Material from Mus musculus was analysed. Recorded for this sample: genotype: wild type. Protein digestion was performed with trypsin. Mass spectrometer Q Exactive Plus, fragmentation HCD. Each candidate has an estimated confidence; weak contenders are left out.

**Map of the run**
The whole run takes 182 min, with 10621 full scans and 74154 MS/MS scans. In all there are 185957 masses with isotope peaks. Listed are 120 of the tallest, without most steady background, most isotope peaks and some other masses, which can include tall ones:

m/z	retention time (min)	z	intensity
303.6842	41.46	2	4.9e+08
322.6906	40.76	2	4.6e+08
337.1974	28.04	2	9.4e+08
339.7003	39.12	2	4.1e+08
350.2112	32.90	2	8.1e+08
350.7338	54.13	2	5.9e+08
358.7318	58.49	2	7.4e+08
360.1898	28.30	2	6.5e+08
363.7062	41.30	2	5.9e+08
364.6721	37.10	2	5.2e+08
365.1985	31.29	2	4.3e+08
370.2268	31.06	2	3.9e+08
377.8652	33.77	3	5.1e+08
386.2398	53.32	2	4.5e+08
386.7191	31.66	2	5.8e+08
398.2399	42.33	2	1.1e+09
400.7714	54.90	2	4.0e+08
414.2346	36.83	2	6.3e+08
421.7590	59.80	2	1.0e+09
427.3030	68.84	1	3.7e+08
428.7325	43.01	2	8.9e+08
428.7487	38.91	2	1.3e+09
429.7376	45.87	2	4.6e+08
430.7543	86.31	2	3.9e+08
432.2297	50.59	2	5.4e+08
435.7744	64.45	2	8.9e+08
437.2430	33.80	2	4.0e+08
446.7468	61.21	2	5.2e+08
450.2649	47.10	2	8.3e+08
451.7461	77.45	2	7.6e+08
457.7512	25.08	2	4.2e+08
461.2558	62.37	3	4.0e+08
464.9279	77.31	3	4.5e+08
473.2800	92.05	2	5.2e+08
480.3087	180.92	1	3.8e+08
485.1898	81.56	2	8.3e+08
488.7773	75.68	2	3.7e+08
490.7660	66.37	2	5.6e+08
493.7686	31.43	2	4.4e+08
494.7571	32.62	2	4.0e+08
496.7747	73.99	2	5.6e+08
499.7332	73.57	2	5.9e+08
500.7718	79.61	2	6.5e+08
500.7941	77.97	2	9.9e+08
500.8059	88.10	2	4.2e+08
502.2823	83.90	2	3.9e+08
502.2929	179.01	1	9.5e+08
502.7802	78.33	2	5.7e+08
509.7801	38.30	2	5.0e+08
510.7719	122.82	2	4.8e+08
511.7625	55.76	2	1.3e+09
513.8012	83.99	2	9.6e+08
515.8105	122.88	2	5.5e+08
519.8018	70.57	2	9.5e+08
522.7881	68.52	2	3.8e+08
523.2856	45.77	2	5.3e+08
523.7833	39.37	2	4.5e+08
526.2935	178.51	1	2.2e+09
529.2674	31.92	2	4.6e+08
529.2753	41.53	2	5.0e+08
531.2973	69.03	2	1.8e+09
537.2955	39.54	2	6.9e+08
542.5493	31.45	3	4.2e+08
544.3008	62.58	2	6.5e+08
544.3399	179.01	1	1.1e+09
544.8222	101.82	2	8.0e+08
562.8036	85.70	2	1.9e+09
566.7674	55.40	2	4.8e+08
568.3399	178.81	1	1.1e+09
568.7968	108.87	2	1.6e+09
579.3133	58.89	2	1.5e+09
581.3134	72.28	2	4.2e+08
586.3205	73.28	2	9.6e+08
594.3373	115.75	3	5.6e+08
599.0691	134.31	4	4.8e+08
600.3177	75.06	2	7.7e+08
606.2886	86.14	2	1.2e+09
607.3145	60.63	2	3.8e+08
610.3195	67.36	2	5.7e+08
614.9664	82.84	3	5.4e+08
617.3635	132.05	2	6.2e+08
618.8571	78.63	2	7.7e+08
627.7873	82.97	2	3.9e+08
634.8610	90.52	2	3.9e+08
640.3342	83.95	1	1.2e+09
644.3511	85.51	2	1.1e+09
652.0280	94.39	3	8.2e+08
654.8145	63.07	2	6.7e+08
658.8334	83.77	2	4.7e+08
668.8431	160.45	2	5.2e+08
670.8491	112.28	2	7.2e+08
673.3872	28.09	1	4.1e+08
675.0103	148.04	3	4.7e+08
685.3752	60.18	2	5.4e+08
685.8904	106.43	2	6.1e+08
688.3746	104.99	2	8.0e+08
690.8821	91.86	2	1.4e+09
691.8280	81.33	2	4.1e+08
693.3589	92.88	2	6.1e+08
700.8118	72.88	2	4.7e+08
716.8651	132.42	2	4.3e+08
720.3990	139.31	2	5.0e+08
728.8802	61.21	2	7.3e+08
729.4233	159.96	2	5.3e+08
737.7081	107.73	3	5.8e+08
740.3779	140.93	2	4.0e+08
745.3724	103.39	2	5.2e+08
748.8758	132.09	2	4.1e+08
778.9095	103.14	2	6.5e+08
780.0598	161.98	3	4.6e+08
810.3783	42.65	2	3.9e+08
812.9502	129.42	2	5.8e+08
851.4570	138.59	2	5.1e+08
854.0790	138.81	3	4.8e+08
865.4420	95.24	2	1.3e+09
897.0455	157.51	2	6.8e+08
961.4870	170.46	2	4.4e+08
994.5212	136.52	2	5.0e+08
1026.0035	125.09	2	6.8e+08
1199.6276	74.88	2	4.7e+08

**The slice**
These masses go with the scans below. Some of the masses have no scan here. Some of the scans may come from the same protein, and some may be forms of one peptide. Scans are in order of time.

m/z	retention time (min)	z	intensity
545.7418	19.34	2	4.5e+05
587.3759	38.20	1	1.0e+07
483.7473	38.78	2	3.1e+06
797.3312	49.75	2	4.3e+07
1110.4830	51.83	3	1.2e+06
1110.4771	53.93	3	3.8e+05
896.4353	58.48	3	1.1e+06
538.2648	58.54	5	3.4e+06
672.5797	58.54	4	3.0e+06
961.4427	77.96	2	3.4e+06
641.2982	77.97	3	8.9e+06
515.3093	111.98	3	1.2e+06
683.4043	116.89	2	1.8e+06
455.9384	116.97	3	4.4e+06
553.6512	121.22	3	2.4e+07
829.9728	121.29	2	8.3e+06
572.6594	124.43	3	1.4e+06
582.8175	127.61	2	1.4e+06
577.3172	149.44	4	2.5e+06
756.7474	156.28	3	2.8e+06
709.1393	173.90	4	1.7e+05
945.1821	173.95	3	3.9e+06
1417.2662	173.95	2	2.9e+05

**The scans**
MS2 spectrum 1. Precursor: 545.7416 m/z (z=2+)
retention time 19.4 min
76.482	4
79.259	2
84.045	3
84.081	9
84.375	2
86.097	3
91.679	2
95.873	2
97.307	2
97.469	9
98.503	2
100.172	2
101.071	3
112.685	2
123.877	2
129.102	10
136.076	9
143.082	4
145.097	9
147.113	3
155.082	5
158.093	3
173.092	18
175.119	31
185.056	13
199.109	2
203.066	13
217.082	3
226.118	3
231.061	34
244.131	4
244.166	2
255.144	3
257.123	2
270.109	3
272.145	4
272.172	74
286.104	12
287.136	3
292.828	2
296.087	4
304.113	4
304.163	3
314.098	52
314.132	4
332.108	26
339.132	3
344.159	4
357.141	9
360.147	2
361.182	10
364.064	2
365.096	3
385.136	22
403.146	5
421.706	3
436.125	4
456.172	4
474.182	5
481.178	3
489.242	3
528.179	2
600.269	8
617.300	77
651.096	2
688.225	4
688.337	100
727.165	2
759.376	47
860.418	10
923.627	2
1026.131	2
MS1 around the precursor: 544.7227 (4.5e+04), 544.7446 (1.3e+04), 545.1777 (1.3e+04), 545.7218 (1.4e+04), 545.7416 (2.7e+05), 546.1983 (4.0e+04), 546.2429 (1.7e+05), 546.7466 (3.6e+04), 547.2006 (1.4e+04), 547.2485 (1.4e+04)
Explained peaks: y1 at 175.119 | y2 at 304.163 | y3 at 361.182 | y4 at 489.242 | y6 at 617.300 | y7 at 688.337 | y8 at 759.376 | y9 at 860.418 | b2 at 231.061 | b3 at 332.108 | b4 at 403.146 | b5 at 474.182 | y1-NH3 at 158.093 | y2-NH3 at 287.136 | y3-NH3 at 344.159 | y6-NH3 at 600.269 | y9-H2O²⁺ at 421.706 | b3-H2O at 314.098 | b4-H2O at 385.136 | b5-H2O at 456.172 | a2 at 203.066 | a3 at 304.113 | int AA at 143.082 | int TA-CO at 145.097 | int TA-H2O at 155.082 | int TA at 173.092 | int DT at 217.082 | int TAA-H2O at 226.118 | int TAA at 244.131 | int AGQ at 257.123 | imm. E-H2O at 84.045 | imm. Q at 101.071
Peptide call: N(deam)DTAAAGQGER - 0.99

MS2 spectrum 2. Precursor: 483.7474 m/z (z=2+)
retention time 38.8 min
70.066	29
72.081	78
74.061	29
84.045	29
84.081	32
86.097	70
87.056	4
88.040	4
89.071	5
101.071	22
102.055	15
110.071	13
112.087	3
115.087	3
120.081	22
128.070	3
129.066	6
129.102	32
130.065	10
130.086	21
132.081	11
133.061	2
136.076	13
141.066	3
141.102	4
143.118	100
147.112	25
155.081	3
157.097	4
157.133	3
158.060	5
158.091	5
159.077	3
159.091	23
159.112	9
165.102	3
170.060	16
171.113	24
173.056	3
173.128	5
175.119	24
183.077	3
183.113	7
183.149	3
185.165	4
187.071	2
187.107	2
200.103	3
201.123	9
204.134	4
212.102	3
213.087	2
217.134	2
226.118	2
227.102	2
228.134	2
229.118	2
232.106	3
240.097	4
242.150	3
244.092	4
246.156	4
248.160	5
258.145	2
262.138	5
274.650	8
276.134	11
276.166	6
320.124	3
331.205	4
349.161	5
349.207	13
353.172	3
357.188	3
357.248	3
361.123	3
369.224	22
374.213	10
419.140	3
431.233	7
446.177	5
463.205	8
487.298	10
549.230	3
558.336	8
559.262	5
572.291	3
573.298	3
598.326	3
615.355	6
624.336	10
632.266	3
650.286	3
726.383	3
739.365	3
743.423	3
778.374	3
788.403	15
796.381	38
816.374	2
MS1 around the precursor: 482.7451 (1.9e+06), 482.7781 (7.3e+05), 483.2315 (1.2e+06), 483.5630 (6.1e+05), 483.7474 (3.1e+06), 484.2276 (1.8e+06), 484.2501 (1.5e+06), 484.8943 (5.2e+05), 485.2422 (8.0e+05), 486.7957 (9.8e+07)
Explained peaks: y1 at 147.112 | y2 at 248.160 | y3 at 349.207 | y5 at 624.336 | y6 at 739.365 | y7 at 796.381 | b2 at 171.113 | b3 at 228.134 | y1-H2O at 129.102 | y1-NH3 at 130.086 | y7-H2O at 778.374 | a2 at 143.118 | int GDF at 320.124 | imm. V at 72.081 | imm. T at 74.061 | imm. Q-NH3 at 84.045 | imm. K-NH3 at 84.081 | imm. D at 88.040 | imm. Q at 101.071 | imm. F at 120.081
Peptide call: AVGDFQTTK - 0.99

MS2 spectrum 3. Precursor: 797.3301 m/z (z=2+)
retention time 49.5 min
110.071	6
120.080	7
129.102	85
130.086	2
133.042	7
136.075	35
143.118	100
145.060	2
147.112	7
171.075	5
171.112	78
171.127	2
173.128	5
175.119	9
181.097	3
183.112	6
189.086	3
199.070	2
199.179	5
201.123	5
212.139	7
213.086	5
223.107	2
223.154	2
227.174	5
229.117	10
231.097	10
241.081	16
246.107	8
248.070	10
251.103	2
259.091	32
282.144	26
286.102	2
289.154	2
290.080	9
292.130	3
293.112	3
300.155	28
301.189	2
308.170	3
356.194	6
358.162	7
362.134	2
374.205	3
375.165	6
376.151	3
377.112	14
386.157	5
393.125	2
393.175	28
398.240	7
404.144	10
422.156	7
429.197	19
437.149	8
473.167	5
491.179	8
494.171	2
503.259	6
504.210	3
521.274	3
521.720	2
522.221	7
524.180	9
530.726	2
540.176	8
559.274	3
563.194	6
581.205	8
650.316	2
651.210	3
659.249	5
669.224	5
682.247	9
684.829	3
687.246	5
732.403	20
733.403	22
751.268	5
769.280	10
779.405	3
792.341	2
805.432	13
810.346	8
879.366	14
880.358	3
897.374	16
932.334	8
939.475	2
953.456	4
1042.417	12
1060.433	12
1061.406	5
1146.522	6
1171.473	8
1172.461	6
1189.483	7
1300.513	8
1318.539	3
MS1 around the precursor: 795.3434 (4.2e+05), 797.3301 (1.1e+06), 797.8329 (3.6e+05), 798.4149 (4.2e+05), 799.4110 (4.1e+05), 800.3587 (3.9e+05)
Explained peaks: no assignments
Peptide call: not identified

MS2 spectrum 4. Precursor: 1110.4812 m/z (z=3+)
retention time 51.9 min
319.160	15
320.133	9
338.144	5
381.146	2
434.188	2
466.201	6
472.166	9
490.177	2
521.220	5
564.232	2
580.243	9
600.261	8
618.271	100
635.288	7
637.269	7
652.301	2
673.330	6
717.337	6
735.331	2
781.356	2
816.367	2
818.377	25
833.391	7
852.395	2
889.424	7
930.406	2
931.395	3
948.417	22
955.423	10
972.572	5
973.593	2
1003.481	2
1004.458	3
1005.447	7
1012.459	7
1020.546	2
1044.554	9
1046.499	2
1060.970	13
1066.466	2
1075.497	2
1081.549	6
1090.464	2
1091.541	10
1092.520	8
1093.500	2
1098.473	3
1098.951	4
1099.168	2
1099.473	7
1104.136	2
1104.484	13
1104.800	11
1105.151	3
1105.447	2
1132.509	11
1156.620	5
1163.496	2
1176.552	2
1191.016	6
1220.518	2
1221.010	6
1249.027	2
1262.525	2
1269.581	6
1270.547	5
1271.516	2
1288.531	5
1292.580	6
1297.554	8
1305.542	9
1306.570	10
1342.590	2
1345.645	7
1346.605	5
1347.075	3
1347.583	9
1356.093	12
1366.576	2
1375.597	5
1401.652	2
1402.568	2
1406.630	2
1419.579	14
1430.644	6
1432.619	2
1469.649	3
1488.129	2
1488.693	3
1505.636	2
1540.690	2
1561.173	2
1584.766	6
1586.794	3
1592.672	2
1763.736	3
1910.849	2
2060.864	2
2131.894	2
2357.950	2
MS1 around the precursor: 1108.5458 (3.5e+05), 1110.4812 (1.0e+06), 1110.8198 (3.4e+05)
Explained peaks: y3 at 319.160 | y4 at 434.188 | y5 at 521.220 | y6 at 618.271 | y7 at 717.337 | y9 at 889.424 | y10 at 1004.458 | y11 at 1075.497 | y12 at 1132.509 | y13 at 1269.581 | y13²⁺ at 635.288 | y15 at 1469.649 | y15²⁺ at 735.331 | y16 at 1540.690 | y20²⁺ at 955.423 | y21²⁺ at 1012.459 | y23²⁺ at 1098.473 | y25²⁺ at 1191.016 | y28²⁺ at 1346.605 | b3 at 338.144 | b4 at 466.201 | b5 at 580.243 | b6 at 637.269 | b8 at 833.391 | b9 at 948.417 | b10 at 1005.447 | b13 at 1305.542 | b14 at 1419.579 | b19²⁺ at 930.406 | b22²⁺ at 1098.951 | b25²⁺ at 1220.518 | b27²⁺ at 1306.570 | b28²⁺ at 1356.093 | b31²⁺ at 1505.636 | y6-H2O at 600.261 | y22-H2O²⁺ at 1060.970 | y29-NH3²⁺ at 1366.576 | b3-H2O at 320.133 | b8-NH3 at 816.367 | b9-NH3 at 931.395 | b13-NH3 at 1288.531 | b14-NH3 at 1402.568 | b22-NH3²⁺ at 1090.464 | b26-NH3²⁺ at 1262.525 | b27-H2O²⁺ at 1297.554 | b28-H2O²⁺ at 1347.075 | b28-NH3²⁺ at 1347.583 | p-H2O³⁺ at 1104.136 | p-NH3³⁺ at 1104.484 | int PSDGD at 472.166 | b25²⁺ 13C at 1221.010
Peptide call: HAEQNGPVDGQGDNPGSQAAEHGADTAVPSDGDK via the M+1 peak - 0.80; HAEQNGPVDGQGDNPGSQ(deam)AAEHGADTAVPSDGDK - 0.05
Either deamidation, or the instrument picked a heavier isotope.

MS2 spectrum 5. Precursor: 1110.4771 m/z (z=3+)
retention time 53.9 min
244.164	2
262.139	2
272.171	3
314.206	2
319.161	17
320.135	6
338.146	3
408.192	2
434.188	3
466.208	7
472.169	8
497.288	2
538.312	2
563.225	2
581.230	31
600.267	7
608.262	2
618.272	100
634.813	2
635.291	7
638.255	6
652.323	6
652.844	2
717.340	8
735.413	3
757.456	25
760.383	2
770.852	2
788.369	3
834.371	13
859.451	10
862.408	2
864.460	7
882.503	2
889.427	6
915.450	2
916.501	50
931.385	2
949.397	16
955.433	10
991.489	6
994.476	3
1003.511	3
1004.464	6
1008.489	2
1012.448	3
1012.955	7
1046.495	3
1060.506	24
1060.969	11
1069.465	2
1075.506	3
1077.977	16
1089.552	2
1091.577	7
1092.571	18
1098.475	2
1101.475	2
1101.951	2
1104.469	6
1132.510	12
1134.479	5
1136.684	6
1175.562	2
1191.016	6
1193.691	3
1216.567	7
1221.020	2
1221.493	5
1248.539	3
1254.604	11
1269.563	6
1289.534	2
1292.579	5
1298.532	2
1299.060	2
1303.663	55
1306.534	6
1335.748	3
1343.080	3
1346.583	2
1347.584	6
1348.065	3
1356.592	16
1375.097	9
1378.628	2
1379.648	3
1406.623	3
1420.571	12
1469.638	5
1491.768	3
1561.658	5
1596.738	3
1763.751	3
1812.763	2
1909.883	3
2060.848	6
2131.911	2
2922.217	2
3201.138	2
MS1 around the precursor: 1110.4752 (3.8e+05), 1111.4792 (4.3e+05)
Explained peaks: y2 at 262.139 | y3 at 319.161 | y4 at 434.188 | y6 at 618.272 | y7 at 717.340 | y8 at 788.369 | y9 at 889.427 | y10 at 1004.464 | y11 at 1075.506 | y12 at 1132.510 | y13 at 1269.563 | y13²⁺ at 635.291 | y15 at 1469.638 | y16²⁺ at 770.852 | y20 at 1909.883 | y20²⁺ at 955.433 | y21²⁺ at 1012.448 | y23²⁺ at 1098.475 | y25²⁺ at 1191.016 | y26²⁺ at 1248.539 | y28²⁺ at 1346.583 | y29²⁺ at 1375.097 | b3 at 338.146 | b4 at 466.208 | b5 at 581.230 | b6 at 638.255 | b8 at 834.371 | b9 at 949.397 | b11 at 1134.479 | b13 at 1306.534 | b14 at 1420.571 | b21 at 2060.848 | b25²⁺ at 1221.020 | b28²⁺ at 1356.592 | y6-H2O at 600.267 | y22-H2O²⁺ at 1060.969 | y27-NH3²⁺ at 1289.534 | b3-H2O at 320.135 | b5-H2O at 563.225 | b9-H2O at 931.385 | b27-NH3²⁺ at 1298.532 | b28-H2O²⁺ at 1347.584 | b28-NH3²⁺ at 1348.065 | p-H2O³⁺ at 1104.469 | int PSDGD at 472.169 | y21²⁺ 13C at 1012.955
Peptide call: HAEQN(deam)GPVDGQGDNPGSQAAEHGADTAVPSDGDK - 0.98

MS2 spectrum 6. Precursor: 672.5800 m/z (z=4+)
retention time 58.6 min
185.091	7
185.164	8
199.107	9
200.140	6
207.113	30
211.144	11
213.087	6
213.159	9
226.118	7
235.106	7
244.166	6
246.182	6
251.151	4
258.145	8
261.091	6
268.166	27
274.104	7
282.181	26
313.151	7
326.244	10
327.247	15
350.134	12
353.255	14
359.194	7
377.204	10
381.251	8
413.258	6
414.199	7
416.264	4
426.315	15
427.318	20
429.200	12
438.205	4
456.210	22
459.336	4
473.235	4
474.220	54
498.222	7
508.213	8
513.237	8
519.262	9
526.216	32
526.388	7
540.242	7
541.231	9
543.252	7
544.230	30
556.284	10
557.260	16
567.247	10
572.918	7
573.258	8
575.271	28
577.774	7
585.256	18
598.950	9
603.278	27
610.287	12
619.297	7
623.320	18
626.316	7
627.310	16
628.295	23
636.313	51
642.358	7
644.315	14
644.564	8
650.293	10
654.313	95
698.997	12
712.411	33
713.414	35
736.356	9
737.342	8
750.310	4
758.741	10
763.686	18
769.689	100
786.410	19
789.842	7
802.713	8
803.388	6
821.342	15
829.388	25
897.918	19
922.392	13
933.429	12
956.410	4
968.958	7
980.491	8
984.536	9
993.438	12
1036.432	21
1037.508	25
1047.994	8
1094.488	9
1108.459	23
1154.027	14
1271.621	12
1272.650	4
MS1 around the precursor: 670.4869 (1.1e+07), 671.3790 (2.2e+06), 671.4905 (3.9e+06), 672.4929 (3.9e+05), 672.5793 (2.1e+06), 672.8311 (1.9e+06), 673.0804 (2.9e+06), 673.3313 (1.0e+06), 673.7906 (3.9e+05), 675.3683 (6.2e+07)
Explained peaks: y3 at 416.264 | y5 at 642.358 | y7 at 786.410 | y9 at 980.491 | y10 at 1037.508 | y10²⁺ at 519.262 | y12 at 1271.621 | y12²⁺ at 636.313 | y14²⁺ at 736.356 | y16²⁺ at 829.388 | y17²⁺ at 897.918 | y17³⁺ at 598.950 | y18²⁺ at 933.429 | y19²⁺ at 968.958 | y21²⁺ at 1047.994 | y21³⁺ at 698.997 | y22³⁺ at 737.342 | y23²⁺ at 1154.027 | y23³⁺ at 769.689 | y24³⁺ at 802.713 | b2 at 211.144 | b3 at 282.181 | b4 at 381.251 | b14²⁺ at 644.315 | y12-H2O²⁺ at 627.310 | a4 at 353.255 | int PAV at 268.166 | int N(deam)GT at 274.104
Peptide call: IPAVPN(deam)GTAAHGEAEPHGGHSGPELQR - 0.95

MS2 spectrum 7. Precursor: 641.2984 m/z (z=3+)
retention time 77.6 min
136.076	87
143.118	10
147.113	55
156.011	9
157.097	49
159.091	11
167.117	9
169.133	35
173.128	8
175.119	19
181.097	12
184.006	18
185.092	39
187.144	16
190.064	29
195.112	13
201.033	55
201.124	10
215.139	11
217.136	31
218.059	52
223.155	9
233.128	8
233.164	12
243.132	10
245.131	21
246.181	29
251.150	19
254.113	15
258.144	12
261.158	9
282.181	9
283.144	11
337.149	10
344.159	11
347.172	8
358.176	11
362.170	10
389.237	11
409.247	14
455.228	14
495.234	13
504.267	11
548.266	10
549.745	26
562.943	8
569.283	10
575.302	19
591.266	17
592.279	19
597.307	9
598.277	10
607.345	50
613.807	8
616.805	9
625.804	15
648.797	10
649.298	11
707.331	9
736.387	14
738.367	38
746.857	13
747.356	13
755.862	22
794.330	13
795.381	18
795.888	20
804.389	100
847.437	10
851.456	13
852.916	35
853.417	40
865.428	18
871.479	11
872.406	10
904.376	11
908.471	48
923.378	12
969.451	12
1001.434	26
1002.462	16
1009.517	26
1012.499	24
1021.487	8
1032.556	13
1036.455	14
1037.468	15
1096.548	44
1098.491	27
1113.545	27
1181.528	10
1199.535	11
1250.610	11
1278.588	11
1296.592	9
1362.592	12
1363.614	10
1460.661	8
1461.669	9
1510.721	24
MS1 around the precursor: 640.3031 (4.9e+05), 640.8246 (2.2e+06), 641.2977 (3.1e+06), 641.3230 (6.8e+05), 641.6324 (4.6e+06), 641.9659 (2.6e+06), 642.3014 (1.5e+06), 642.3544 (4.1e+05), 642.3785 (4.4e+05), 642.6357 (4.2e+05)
Explained peaks: y1 at 147.113 | y2 at 246.181 | y3 at 409.247 | y5 at 607.345 | y6 at 736.387 | y7 at 865.428 | y8 at 1012.499 | y9 at 1113.545 | y10 at 1250.610 | y10²⁺ at 625.804 | y11²⁺ at 707.331 | y12 at 1510.721 | y12²⁺ at 755.862 | y13²⁺ at 804.389 | y14²⁺ at 852.916 | b2 at 218.059 | y9-H2O²⁺ at 548.266 | y10-H2O²⁺ at 616.805 | y12-H2O²⁺ at 746.857 | y12-NH3²⁺ at 747.356 | y13-H2O²⁺ at 795.381 | a2 at 190.064 | int PTY-H2O at 344.159 | int PPY at 358.176 | int PTY at 362.170 | int PPPY at 455.228 | int PPYH at 495.234 | imm. Y at 136.076 | y13-H2O²⁺ 13C at 795.888 | y14²⁺ 13C at 853.417
Peptide call: GC(cam)PPPYHTFEEPTYVK - 0.99

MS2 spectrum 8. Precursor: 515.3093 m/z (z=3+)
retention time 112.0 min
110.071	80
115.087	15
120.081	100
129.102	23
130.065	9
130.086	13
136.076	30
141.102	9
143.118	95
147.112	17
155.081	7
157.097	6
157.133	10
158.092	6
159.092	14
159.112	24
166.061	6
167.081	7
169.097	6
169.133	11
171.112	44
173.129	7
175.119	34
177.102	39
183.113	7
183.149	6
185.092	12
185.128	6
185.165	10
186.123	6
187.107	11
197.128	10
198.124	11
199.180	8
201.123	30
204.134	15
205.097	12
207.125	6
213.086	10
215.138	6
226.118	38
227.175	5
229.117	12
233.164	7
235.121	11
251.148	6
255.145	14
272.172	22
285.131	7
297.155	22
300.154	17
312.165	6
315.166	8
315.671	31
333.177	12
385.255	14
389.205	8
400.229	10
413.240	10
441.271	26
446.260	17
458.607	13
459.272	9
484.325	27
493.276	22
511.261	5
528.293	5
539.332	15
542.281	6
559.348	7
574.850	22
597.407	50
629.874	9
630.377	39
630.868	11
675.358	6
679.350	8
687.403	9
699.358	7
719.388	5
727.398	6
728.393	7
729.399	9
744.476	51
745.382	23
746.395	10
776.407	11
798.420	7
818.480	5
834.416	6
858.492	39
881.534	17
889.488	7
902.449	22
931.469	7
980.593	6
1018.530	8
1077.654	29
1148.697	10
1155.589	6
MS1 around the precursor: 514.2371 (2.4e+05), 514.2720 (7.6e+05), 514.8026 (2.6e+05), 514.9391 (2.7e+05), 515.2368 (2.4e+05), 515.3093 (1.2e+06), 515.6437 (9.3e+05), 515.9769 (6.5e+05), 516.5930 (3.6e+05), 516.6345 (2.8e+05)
Explained peaks: y1 at 175.119 | y2 at 272.172 | y3 at 385.255 | y4 at 484.325 | y5 at 597.407 | y6 at 744.476 | y7 at 881.534 | y7²⁺ at 441.271 | y9 at 1077.654 | y9²⁺ at 539.332 | y10 at 1148.697 | y10²⁺ at 574.850 | y12²⁺ at 687.403 | y12³⁺ at 458.607 | b2 at 171.112 | y1-NH3 at 158.092 | y2-NH3 at 255.145 | a2 at 143.118 | int AP-CO at 141.102 | int AP at 169.097 | int PV-CO at 169.133 | int PV at 197.128 | int PQ-CO at 198.124 | int PQ at 226.118 | int APQ at 297.155 | int PQAPV at 493.276 | imm. H at 110.071 | imm. F at 120.081
Peptide call: VAPQAPVHFLVIPR - 0.99

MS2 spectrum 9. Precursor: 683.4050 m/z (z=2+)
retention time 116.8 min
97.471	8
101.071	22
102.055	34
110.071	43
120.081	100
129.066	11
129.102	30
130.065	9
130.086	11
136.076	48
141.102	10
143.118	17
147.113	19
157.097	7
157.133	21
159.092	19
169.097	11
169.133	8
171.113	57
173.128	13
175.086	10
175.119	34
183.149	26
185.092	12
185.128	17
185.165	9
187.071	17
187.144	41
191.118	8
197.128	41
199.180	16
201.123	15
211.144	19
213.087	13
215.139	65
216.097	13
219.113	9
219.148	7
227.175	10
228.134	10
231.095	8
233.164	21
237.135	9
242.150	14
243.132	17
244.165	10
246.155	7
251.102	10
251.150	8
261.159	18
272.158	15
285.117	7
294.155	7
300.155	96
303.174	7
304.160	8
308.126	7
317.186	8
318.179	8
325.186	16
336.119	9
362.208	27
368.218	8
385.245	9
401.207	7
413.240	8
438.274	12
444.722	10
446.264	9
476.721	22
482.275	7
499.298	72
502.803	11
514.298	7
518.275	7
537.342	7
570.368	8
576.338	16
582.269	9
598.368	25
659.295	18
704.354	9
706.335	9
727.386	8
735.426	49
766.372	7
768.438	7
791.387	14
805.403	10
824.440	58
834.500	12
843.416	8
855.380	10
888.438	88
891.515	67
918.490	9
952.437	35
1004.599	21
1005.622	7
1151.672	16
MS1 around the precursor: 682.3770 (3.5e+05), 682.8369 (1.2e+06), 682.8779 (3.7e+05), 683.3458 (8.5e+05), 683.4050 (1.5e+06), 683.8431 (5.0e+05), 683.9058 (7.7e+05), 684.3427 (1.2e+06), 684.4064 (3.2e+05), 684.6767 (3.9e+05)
Explained peaks: y1 at 175.119 | y5 at 499.298 | y6 at 598.368 | y7 at 735.426 | y7²⁺ at 368.218 | y8 at 834.500 | y9 at 891.515 | y9²⁺ at 446.264 | y10 at 1004.599 | y10²⁺ at 502.803 | y11 at 1151.672 | y11²⁺ at 576.338 | b2 at 215.139 | b3 at 362.208 | b7 at 768.438 | y5-NH3 at 482.275 | b2-H2O at 197.128 | b5-H2O at 514.298 | a2 at 187.144 | int LGG at 228.134 | int GVH at 294.155 | int FIG at 318.179 | int PLGG at 325.186 | imm. H at 110.071 | imm. F at 120.081
Peptide call: TLFIGVHVPLGGR - 0.99

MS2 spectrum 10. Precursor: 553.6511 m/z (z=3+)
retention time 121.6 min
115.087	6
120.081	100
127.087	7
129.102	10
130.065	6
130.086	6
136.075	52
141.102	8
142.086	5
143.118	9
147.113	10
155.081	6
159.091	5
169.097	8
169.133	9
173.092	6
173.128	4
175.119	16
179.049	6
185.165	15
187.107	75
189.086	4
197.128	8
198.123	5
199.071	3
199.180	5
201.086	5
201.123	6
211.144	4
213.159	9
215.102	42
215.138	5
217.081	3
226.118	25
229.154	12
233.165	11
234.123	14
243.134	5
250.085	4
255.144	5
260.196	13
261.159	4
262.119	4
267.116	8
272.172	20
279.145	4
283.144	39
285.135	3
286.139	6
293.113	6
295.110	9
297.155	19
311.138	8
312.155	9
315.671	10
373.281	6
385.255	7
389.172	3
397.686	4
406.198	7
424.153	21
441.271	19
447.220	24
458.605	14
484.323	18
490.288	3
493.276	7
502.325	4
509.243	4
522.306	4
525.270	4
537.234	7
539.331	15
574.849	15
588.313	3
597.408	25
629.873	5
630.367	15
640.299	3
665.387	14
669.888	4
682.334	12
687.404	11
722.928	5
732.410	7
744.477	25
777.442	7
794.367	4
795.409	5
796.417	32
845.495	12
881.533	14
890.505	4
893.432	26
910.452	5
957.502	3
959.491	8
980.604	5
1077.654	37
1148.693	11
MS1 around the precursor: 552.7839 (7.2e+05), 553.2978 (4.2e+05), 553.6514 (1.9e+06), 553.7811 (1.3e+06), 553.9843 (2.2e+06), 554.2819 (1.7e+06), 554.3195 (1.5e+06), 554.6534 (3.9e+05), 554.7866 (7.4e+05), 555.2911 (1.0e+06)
Compared with scan 8, the neutral mass is about 115.03 Da heavier. Recurring here: scan 8's y7, y7²⁺, y9, y9²⁺, y10, y10²⁺, y12²⁺ and y12³⁺. Moved by the same mass: that scan's b2 to 286.139 (b3 here).
Explained peaks: y1 at 175.119 | y2 at 272.172 | y3 at 385.255 | y4 at 484.323 | y5 at 597.408 | y6 at 744.477 | y7 at 881.533 | y7²⁺ at 441.271 | y8 at 980.604 | y9 at 1077.654 | y9²⁺ at 539.331 | y10 at 1148.693 | y10²⁺ at 574.849 | y12²⁺ at 687.404 | y12³⁺ at 458.605 | y13²⁺ at 722.928 | b2 at 215.102 | b3 at 286.139 | b11²⁺ at 588.313 | y2-NH3 at 255.144 | y11-NH3²⁺ at 630.367 | a2 at 187.107 | int AP-CO at 141.102 | int AP at 169.097 | int PV-CO at 169.133 | int LV-CO at 185.165 | int PV at 197.128 | int PQ-CO at 198.123 | int IP at 211.144 | int LV at 213.159 | int PQ at 226.118 | int FL-CO at 233.165 | int FL at 261.159 | int HF at 285.135 | int APQ at 297.155 | int PQAPV at 493.276 | imm. F at 120.081
Peptide call: DVAPQAPVHFLVIPR - 0.99
Probably co-isolated: FYMYEILK (2+, m/z 553.78): y1 at 147.113 | y2 at 260.196 | b2 at 311.138 | y3 at 373.281 | y4 at 502.325 | y5 at 665.387 | y7 at 959.491

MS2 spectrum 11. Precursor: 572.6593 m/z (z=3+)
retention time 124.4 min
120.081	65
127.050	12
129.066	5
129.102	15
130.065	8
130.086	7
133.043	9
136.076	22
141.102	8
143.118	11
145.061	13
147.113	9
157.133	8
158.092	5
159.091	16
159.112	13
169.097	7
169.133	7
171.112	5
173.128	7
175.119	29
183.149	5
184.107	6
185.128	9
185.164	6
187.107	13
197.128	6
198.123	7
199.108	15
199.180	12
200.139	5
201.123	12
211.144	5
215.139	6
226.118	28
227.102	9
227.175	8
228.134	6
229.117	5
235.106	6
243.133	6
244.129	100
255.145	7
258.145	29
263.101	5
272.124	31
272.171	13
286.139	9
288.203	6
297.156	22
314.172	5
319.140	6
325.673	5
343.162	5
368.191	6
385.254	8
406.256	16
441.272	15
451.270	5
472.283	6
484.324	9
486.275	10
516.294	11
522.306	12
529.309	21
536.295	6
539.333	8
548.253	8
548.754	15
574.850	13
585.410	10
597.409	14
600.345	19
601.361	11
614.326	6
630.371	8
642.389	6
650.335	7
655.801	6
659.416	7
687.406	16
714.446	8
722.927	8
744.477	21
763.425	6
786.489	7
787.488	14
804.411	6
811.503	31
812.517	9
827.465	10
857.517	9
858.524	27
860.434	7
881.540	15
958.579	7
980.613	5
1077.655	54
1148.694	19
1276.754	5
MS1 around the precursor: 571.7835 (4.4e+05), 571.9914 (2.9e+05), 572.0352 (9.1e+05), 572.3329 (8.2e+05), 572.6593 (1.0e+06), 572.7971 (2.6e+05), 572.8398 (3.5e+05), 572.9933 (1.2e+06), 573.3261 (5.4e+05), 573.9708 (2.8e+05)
Compared with scan 10, this peptide measures about 57.02 Da heavier. Shared peaks include that scan's y7²⁺, y8, y9, y9²⁺, y10, y10²⁺, y12²⁺ and y13²⁺. Moved by the same mass: scan 10's b2 to 272.124, b3 to 343.162.
Explained peaks: y1 at 175.119 | y2 at 272.171 | y3 at 385.254 | y4 at 484.324 | y5 at 597.409 | y6 at 744.477 | y7 at 881.540 | y7²⁺ at 441.272 | y8 at 980.613 | y9 at 1077.655 | y9²⁺ at 539.333 | y10 at 1148.694 | y10²⁺ at 574.850 | y11 at 1276.754 | y12²⁺ at 687.406 | y13²⁺ at 722.927 | b2 at 272.124 | b3 at 343.162 | y1-NH3 at 158.092 | y2-NH3 at 255.145 | y11-NH3²⁺ at 630.371 | a1 at 145.061 | a2 at 244.129 | int APQ at 297.156 | int APQA at 368.191 | imm. F at 120.081
Peptide call: (cam)-DVAPQAPVHFLVIPR - 0.65; D(cam)VAPQAPVHFLVIPR - 0.05
The site of the modification is ambiguous.

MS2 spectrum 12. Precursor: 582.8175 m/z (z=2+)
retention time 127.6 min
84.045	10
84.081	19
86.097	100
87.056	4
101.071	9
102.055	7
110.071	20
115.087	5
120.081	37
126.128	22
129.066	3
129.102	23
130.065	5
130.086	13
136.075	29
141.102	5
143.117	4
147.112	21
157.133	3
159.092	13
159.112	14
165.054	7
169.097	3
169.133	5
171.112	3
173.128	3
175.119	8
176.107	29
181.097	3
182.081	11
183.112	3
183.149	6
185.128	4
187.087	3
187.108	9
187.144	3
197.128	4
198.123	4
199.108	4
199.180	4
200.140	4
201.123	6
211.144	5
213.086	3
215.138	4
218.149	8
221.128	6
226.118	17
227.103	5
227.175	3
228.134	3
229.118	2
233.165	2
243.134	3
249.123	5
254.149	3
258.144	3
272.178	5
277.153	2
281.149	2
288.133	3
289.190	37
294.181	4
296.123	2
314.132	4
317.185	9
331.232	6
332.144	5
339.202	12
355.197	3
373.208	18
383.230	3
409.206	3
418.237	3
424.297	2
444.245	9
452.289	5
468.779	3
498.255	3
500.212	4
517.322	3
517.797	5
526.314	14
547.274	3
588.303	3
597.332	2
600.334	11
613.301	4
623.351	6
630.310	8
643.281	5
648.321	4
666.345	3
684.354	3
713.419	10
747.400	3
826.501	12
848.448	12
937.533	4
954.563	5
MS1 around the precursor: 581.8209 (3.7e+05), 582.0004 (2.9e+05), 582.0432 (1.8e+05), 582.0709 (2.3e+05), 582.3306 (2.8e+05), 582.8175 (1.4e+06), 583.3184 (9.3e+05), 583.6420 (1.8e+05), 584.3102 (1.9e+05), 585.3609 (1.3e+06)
Explained peaks: y1 at 175.119 | y5 at 547.274 | y6 at 648.321 | y8 at 848.448 | b3 at 317.185 | b4 at 418.237 | b7 at 747.400 | y6-H2O at 630.310 | b2-H2O at 198.123 | b2-NH3 at 199.108 | b6-H2O at 600.334 | a3 at 289.190 | imm. E-H2O at 84.045 | imm. K-NH3 at 84.081 | imm. E at 102.055
Peptide call: KSTTVTEATAR - 0.65

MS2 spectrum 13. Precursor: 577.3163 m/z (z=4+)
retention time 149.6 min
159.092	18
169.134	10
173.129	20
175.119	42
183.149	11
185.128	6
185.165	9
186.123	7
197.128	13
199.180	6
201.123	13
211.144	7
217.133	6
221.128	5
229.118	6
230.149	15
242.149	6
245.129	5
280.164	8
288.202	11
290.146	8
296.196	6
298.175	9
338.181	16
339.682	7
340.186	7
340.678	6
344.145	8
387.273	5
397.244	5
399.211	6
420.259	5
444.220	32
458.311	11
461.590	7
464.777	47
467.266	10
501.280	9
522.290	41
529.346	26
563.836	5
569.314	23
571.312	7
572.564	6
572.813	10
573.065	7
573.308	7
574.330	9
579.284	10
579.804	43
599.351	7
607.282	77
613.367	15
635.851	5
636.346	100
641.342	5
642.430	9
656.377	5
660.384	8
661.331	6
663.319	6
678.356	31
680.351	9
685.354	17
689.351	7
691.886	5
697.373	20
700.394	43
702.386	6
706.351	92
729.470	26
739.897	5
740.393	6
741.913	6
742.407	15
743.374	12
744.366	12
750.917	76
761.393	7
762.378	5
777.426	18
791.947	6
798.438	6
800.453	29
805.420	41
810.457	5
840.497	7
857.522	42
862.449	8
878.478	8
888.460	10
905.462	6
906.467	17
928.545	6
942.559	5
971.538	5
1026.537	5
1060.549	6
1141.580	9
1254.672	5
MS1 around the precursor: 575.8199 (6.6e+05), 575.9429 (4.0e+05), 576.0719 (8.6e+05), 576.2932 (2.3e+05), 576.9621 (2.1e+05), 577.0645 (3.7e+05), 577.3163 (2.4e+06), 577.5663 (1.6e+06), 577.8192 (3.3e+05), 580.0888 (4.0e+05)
Explained peaks: no assignments
Peptide call: unidentified

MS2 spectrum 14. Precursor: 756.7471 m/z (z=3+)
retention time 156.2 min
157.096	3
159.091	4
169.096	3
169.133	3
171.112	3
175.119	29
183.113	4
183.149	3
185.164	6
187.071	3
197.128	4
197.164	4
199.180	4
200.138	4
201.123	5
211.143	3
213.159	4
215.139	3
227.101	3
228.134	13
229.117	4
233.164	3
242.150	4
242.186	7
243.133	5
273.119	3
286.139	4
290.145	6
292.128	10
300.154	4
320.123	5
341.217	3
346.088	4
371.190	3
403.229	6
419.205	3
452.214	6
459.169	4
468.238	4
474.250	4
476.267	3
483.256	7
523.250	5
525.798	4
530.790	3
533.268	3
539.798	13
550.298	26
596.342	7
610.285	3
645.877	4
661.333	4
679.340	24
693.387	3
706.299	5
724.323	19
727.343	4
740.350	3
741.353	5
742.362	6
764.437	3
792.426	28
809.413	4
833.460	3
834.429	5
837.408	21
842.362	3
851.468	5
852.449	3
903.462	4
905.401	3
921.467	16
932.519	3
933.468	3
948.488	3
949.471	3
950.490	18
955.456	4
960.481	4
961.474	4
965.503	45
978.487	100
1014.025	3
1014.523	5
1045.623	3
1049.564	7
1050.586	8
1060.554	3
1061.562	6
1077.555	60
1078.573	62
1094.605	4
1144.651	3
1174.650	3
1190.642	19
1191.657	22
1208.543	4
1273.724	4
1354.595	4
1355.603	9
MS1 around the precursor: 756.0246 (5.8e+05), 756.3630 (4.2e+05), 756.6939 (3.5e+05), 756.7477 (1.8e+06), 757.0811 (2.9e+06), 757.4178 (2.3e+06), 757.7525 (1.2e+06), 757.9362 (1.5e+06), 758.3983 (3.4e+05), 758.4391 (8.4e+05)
Explained peaks: y1 at 175.119 | y2 at 290.145 | y3 at 403.229 | y4 at 550.298 | y5 at 679.340 | y6 at 792.426 | y7 at 921.467 | y8 at 978.487 | y9 at 1077.555 | y10 at 1190.642 | y19²⁺ at 1014.025 | b2 at 242.186 | b7 at 693.387 | b8 at 764.437 | b9 at 851.468 | b10 at 965.503 | b10²⁺ at 483.256 | b11²⁺ at 539.798 | b12²⁺ at 596.342 | b13²⁺ at 645.877 | y2-NH3 at 273.119 | y4-NH3 at 533.268 | y5-H2O at 661.333 | y7-H2O at 903.462 | y8-H2O at 960.481 | b9-H2O at 833.460 | b9-NH3 at 834.429 | b10-NH3 at 948.488 | b10-H2O²⁺ at 474.250 | b11-NH3 at 1061.562 | b11-H2O²⁺ at 530.790 | b12-NH3 at 1174.650 | b13-NH3 at 1273.724 | int VG at 157.096 | int IP-CO at 183.149 | int LV-CO at 185.164 | int GE at 187.071 | int NI-CO at 200.138 | int LD-CO at 201.123 | int IP at 211.143 | int LV at 213.159 | int EL-CO at 215.139 | int NI at 228.134 | int LD at 229.117 | int EL at 243.133 | int VGE at 286.139 | int GEL at 300.154 | int NIL at 341.217 | int PPGAE at 452.214 | int PPGAEA at 523.250 | y19²⁺ 13C at 1014.523
Peptide call: KIPPGAEASNILVGELEFLDR - 0.99

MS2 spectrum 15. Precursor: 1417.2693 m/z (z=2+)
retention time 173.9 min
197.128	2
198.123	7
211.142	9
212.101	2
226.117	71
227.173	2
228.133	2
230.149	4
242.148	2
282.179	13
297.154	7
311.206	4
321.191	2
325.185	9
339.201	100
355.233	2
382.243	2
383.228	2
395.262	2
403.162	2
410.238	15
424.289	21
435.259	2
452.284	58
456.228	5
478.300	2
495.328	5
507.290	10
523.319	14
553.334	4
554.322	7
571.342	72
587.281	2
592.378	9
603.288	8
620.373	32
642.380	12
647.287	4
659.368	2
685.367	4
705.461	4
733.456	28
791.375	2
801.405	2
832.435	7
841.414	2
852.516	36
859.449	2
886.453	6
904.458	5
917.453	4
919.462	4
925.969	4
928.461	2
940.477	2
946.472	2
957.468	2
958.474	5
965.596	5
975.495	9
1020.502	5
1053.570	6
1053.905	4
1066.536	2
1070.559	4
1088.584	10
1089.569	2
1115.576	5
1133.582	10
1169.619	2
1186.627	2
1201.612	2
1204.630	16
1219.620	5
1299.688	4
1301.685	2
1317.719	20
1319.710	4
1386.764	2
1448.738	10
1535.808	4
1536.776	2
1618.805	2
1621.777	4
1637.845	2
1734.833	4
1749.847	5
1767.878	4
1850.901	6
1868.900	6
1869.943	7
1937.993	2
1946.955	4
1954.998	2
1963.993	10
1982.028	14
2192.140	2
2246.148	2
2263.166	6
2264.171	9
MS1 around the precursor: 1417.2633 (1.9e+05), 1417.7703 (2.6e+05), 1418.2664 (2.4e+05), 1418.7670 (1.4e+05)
Explained peaks: y5 at 571.342 | y6 at 642.380 | y8 at 852.516 | y9 at 965.596 | b2 at 230.149 | b5 at 554.322 | b6 at 685.367 | b7 at 832.435 | b8 at 919.462 | b9 at 1020.502 | b10 at 1133.582 | b11 at 1204.630 | b12 at 1317.719 | b13 at 1448.738 | b14 at 1535.808 | b16 at 1767.878 | b17 at 1868.900 | b18 at 1982.028 | b20 at 2192.140 | b21 at 2263.166 | y5-H2O at 553.334 | b10-H2O at 1115.576 | b11-H2O at 1186.627 | b12-H2O at 1299.688 | b15-H2O at 1618.805 | b16-H2O at 1749.847 | b17-H2O at 1850.901 | b17-H2O²⁺ at 925.969 | b18-H2O at 1963.993 | b21-NH3 at 2246.148 | int PLA at 282.179 | int APQ at 297.154 | int PNL at 325.185 | int PQL at 339.201 | int QLI at 355.233 | int LPLA at 395.262 | int LAPQ at 410.238 | int PQLI at 452.284 | int PNLM at 456.228 | int PLAPQ at 507.290 | int PLAPQL at 620.373 | b21 13C at 2264.171
Peptide call: TKPNLMFSTLAIMSTMTLPLAPQLIT - 0.99

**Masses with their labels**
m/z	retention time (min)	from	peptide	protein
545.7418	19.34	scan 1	N(deam)DTAAAGQGER	Itgav
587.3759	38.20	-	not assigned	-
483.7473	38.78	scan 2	AVGDFQTTK	Itgav
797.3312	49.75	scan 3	not assigned	-
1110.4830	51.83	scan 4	HAEQNGPVDGQGDNPGSQAAEHGADTAVPSDGDK via the M+1 peak (uncertain)	Hspa4
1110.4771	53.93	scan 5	HAEQN(deam)GPVDGQGDNPGSQAAEHGADTAVPSDGDK	Hspa4
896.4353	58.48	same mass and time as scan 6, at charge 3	IPAVPN(deam)GTAAHGEAEPHGGHSGPELQR	Slc4a10
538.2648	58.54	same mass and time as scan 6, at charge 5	IPAVPN(deam)GTAAHGEAEPHGGHSGPELQR	Slc4a10
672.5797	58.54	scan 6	IPAVPN(deam)GTAAHGEAEPHGGHSGPELQR	Slc4a10
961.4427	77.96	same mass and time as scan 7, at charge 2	GC(cam)PPPYHTFEEPTYVK	Mtco1
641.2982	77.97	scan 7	GC(cam)PPPYHTFEEPTYVK	Mtco1
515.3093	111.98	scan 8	VAPQAPVHFLVIPR	Hint2
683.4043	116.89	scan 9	TLFIGVHVPLGGR	Slc4a10
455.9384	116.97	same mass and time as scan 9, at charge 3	TLFIGVHVPLGGR	Slc4a10
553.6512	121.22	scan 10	DVAPQAPVHFLVIPR	Hint2
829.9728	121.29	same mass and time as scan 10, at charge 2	DVAPQAPVHFLVIPR	Hint2
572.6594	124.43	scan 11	(cam)-DVAPQAPVHFLVIPR (uncertain)	Hint2, if the peptide is right
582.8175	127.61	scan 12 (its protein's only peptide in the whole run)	KSTTVTEATAR (uncertain)	Coq10b, if the peptide is right (rests on one peptide)
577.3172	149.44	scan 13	not assigned	-
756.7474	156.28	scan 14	KIPPGAEASNILVGELEFLDR	Slc4a10
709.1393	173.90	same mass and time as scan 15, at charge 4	TKPNLMFSTLAIMSTMTLPLAPQLIT	mt-Nd2
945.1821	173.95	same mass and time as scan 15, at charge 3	TKPNLMFSTLAIMSTMTLPLAPQLIT	mt-Nd2
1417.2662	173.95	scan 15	TKPNLMFSTLAIMSTMTLPLAPQLIT	mt-Nd2

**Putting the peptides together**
- Scans 1 and 2: 2 peptides of Integrin alpha-V (Itgav, P43406). These scans cover residues 352-360 and 869-879 of its 1044 residues.
- Scans 6, 9 and 14: 3 peptides of Sodium-driven chloride bicarbonate exchanger (Slc4a10, Q5DTL9). These scans cover residues 47-59, 324-344 and 452-478 of its 1118 residues.
- Scans 8 and 10: 2 peptides of Adenosine 5'-monophosphoramidase HINT2 (Hint2, Q9D0S9). These scans cover residues 80-94 of its 163 residues. Scan 11 may belong here too.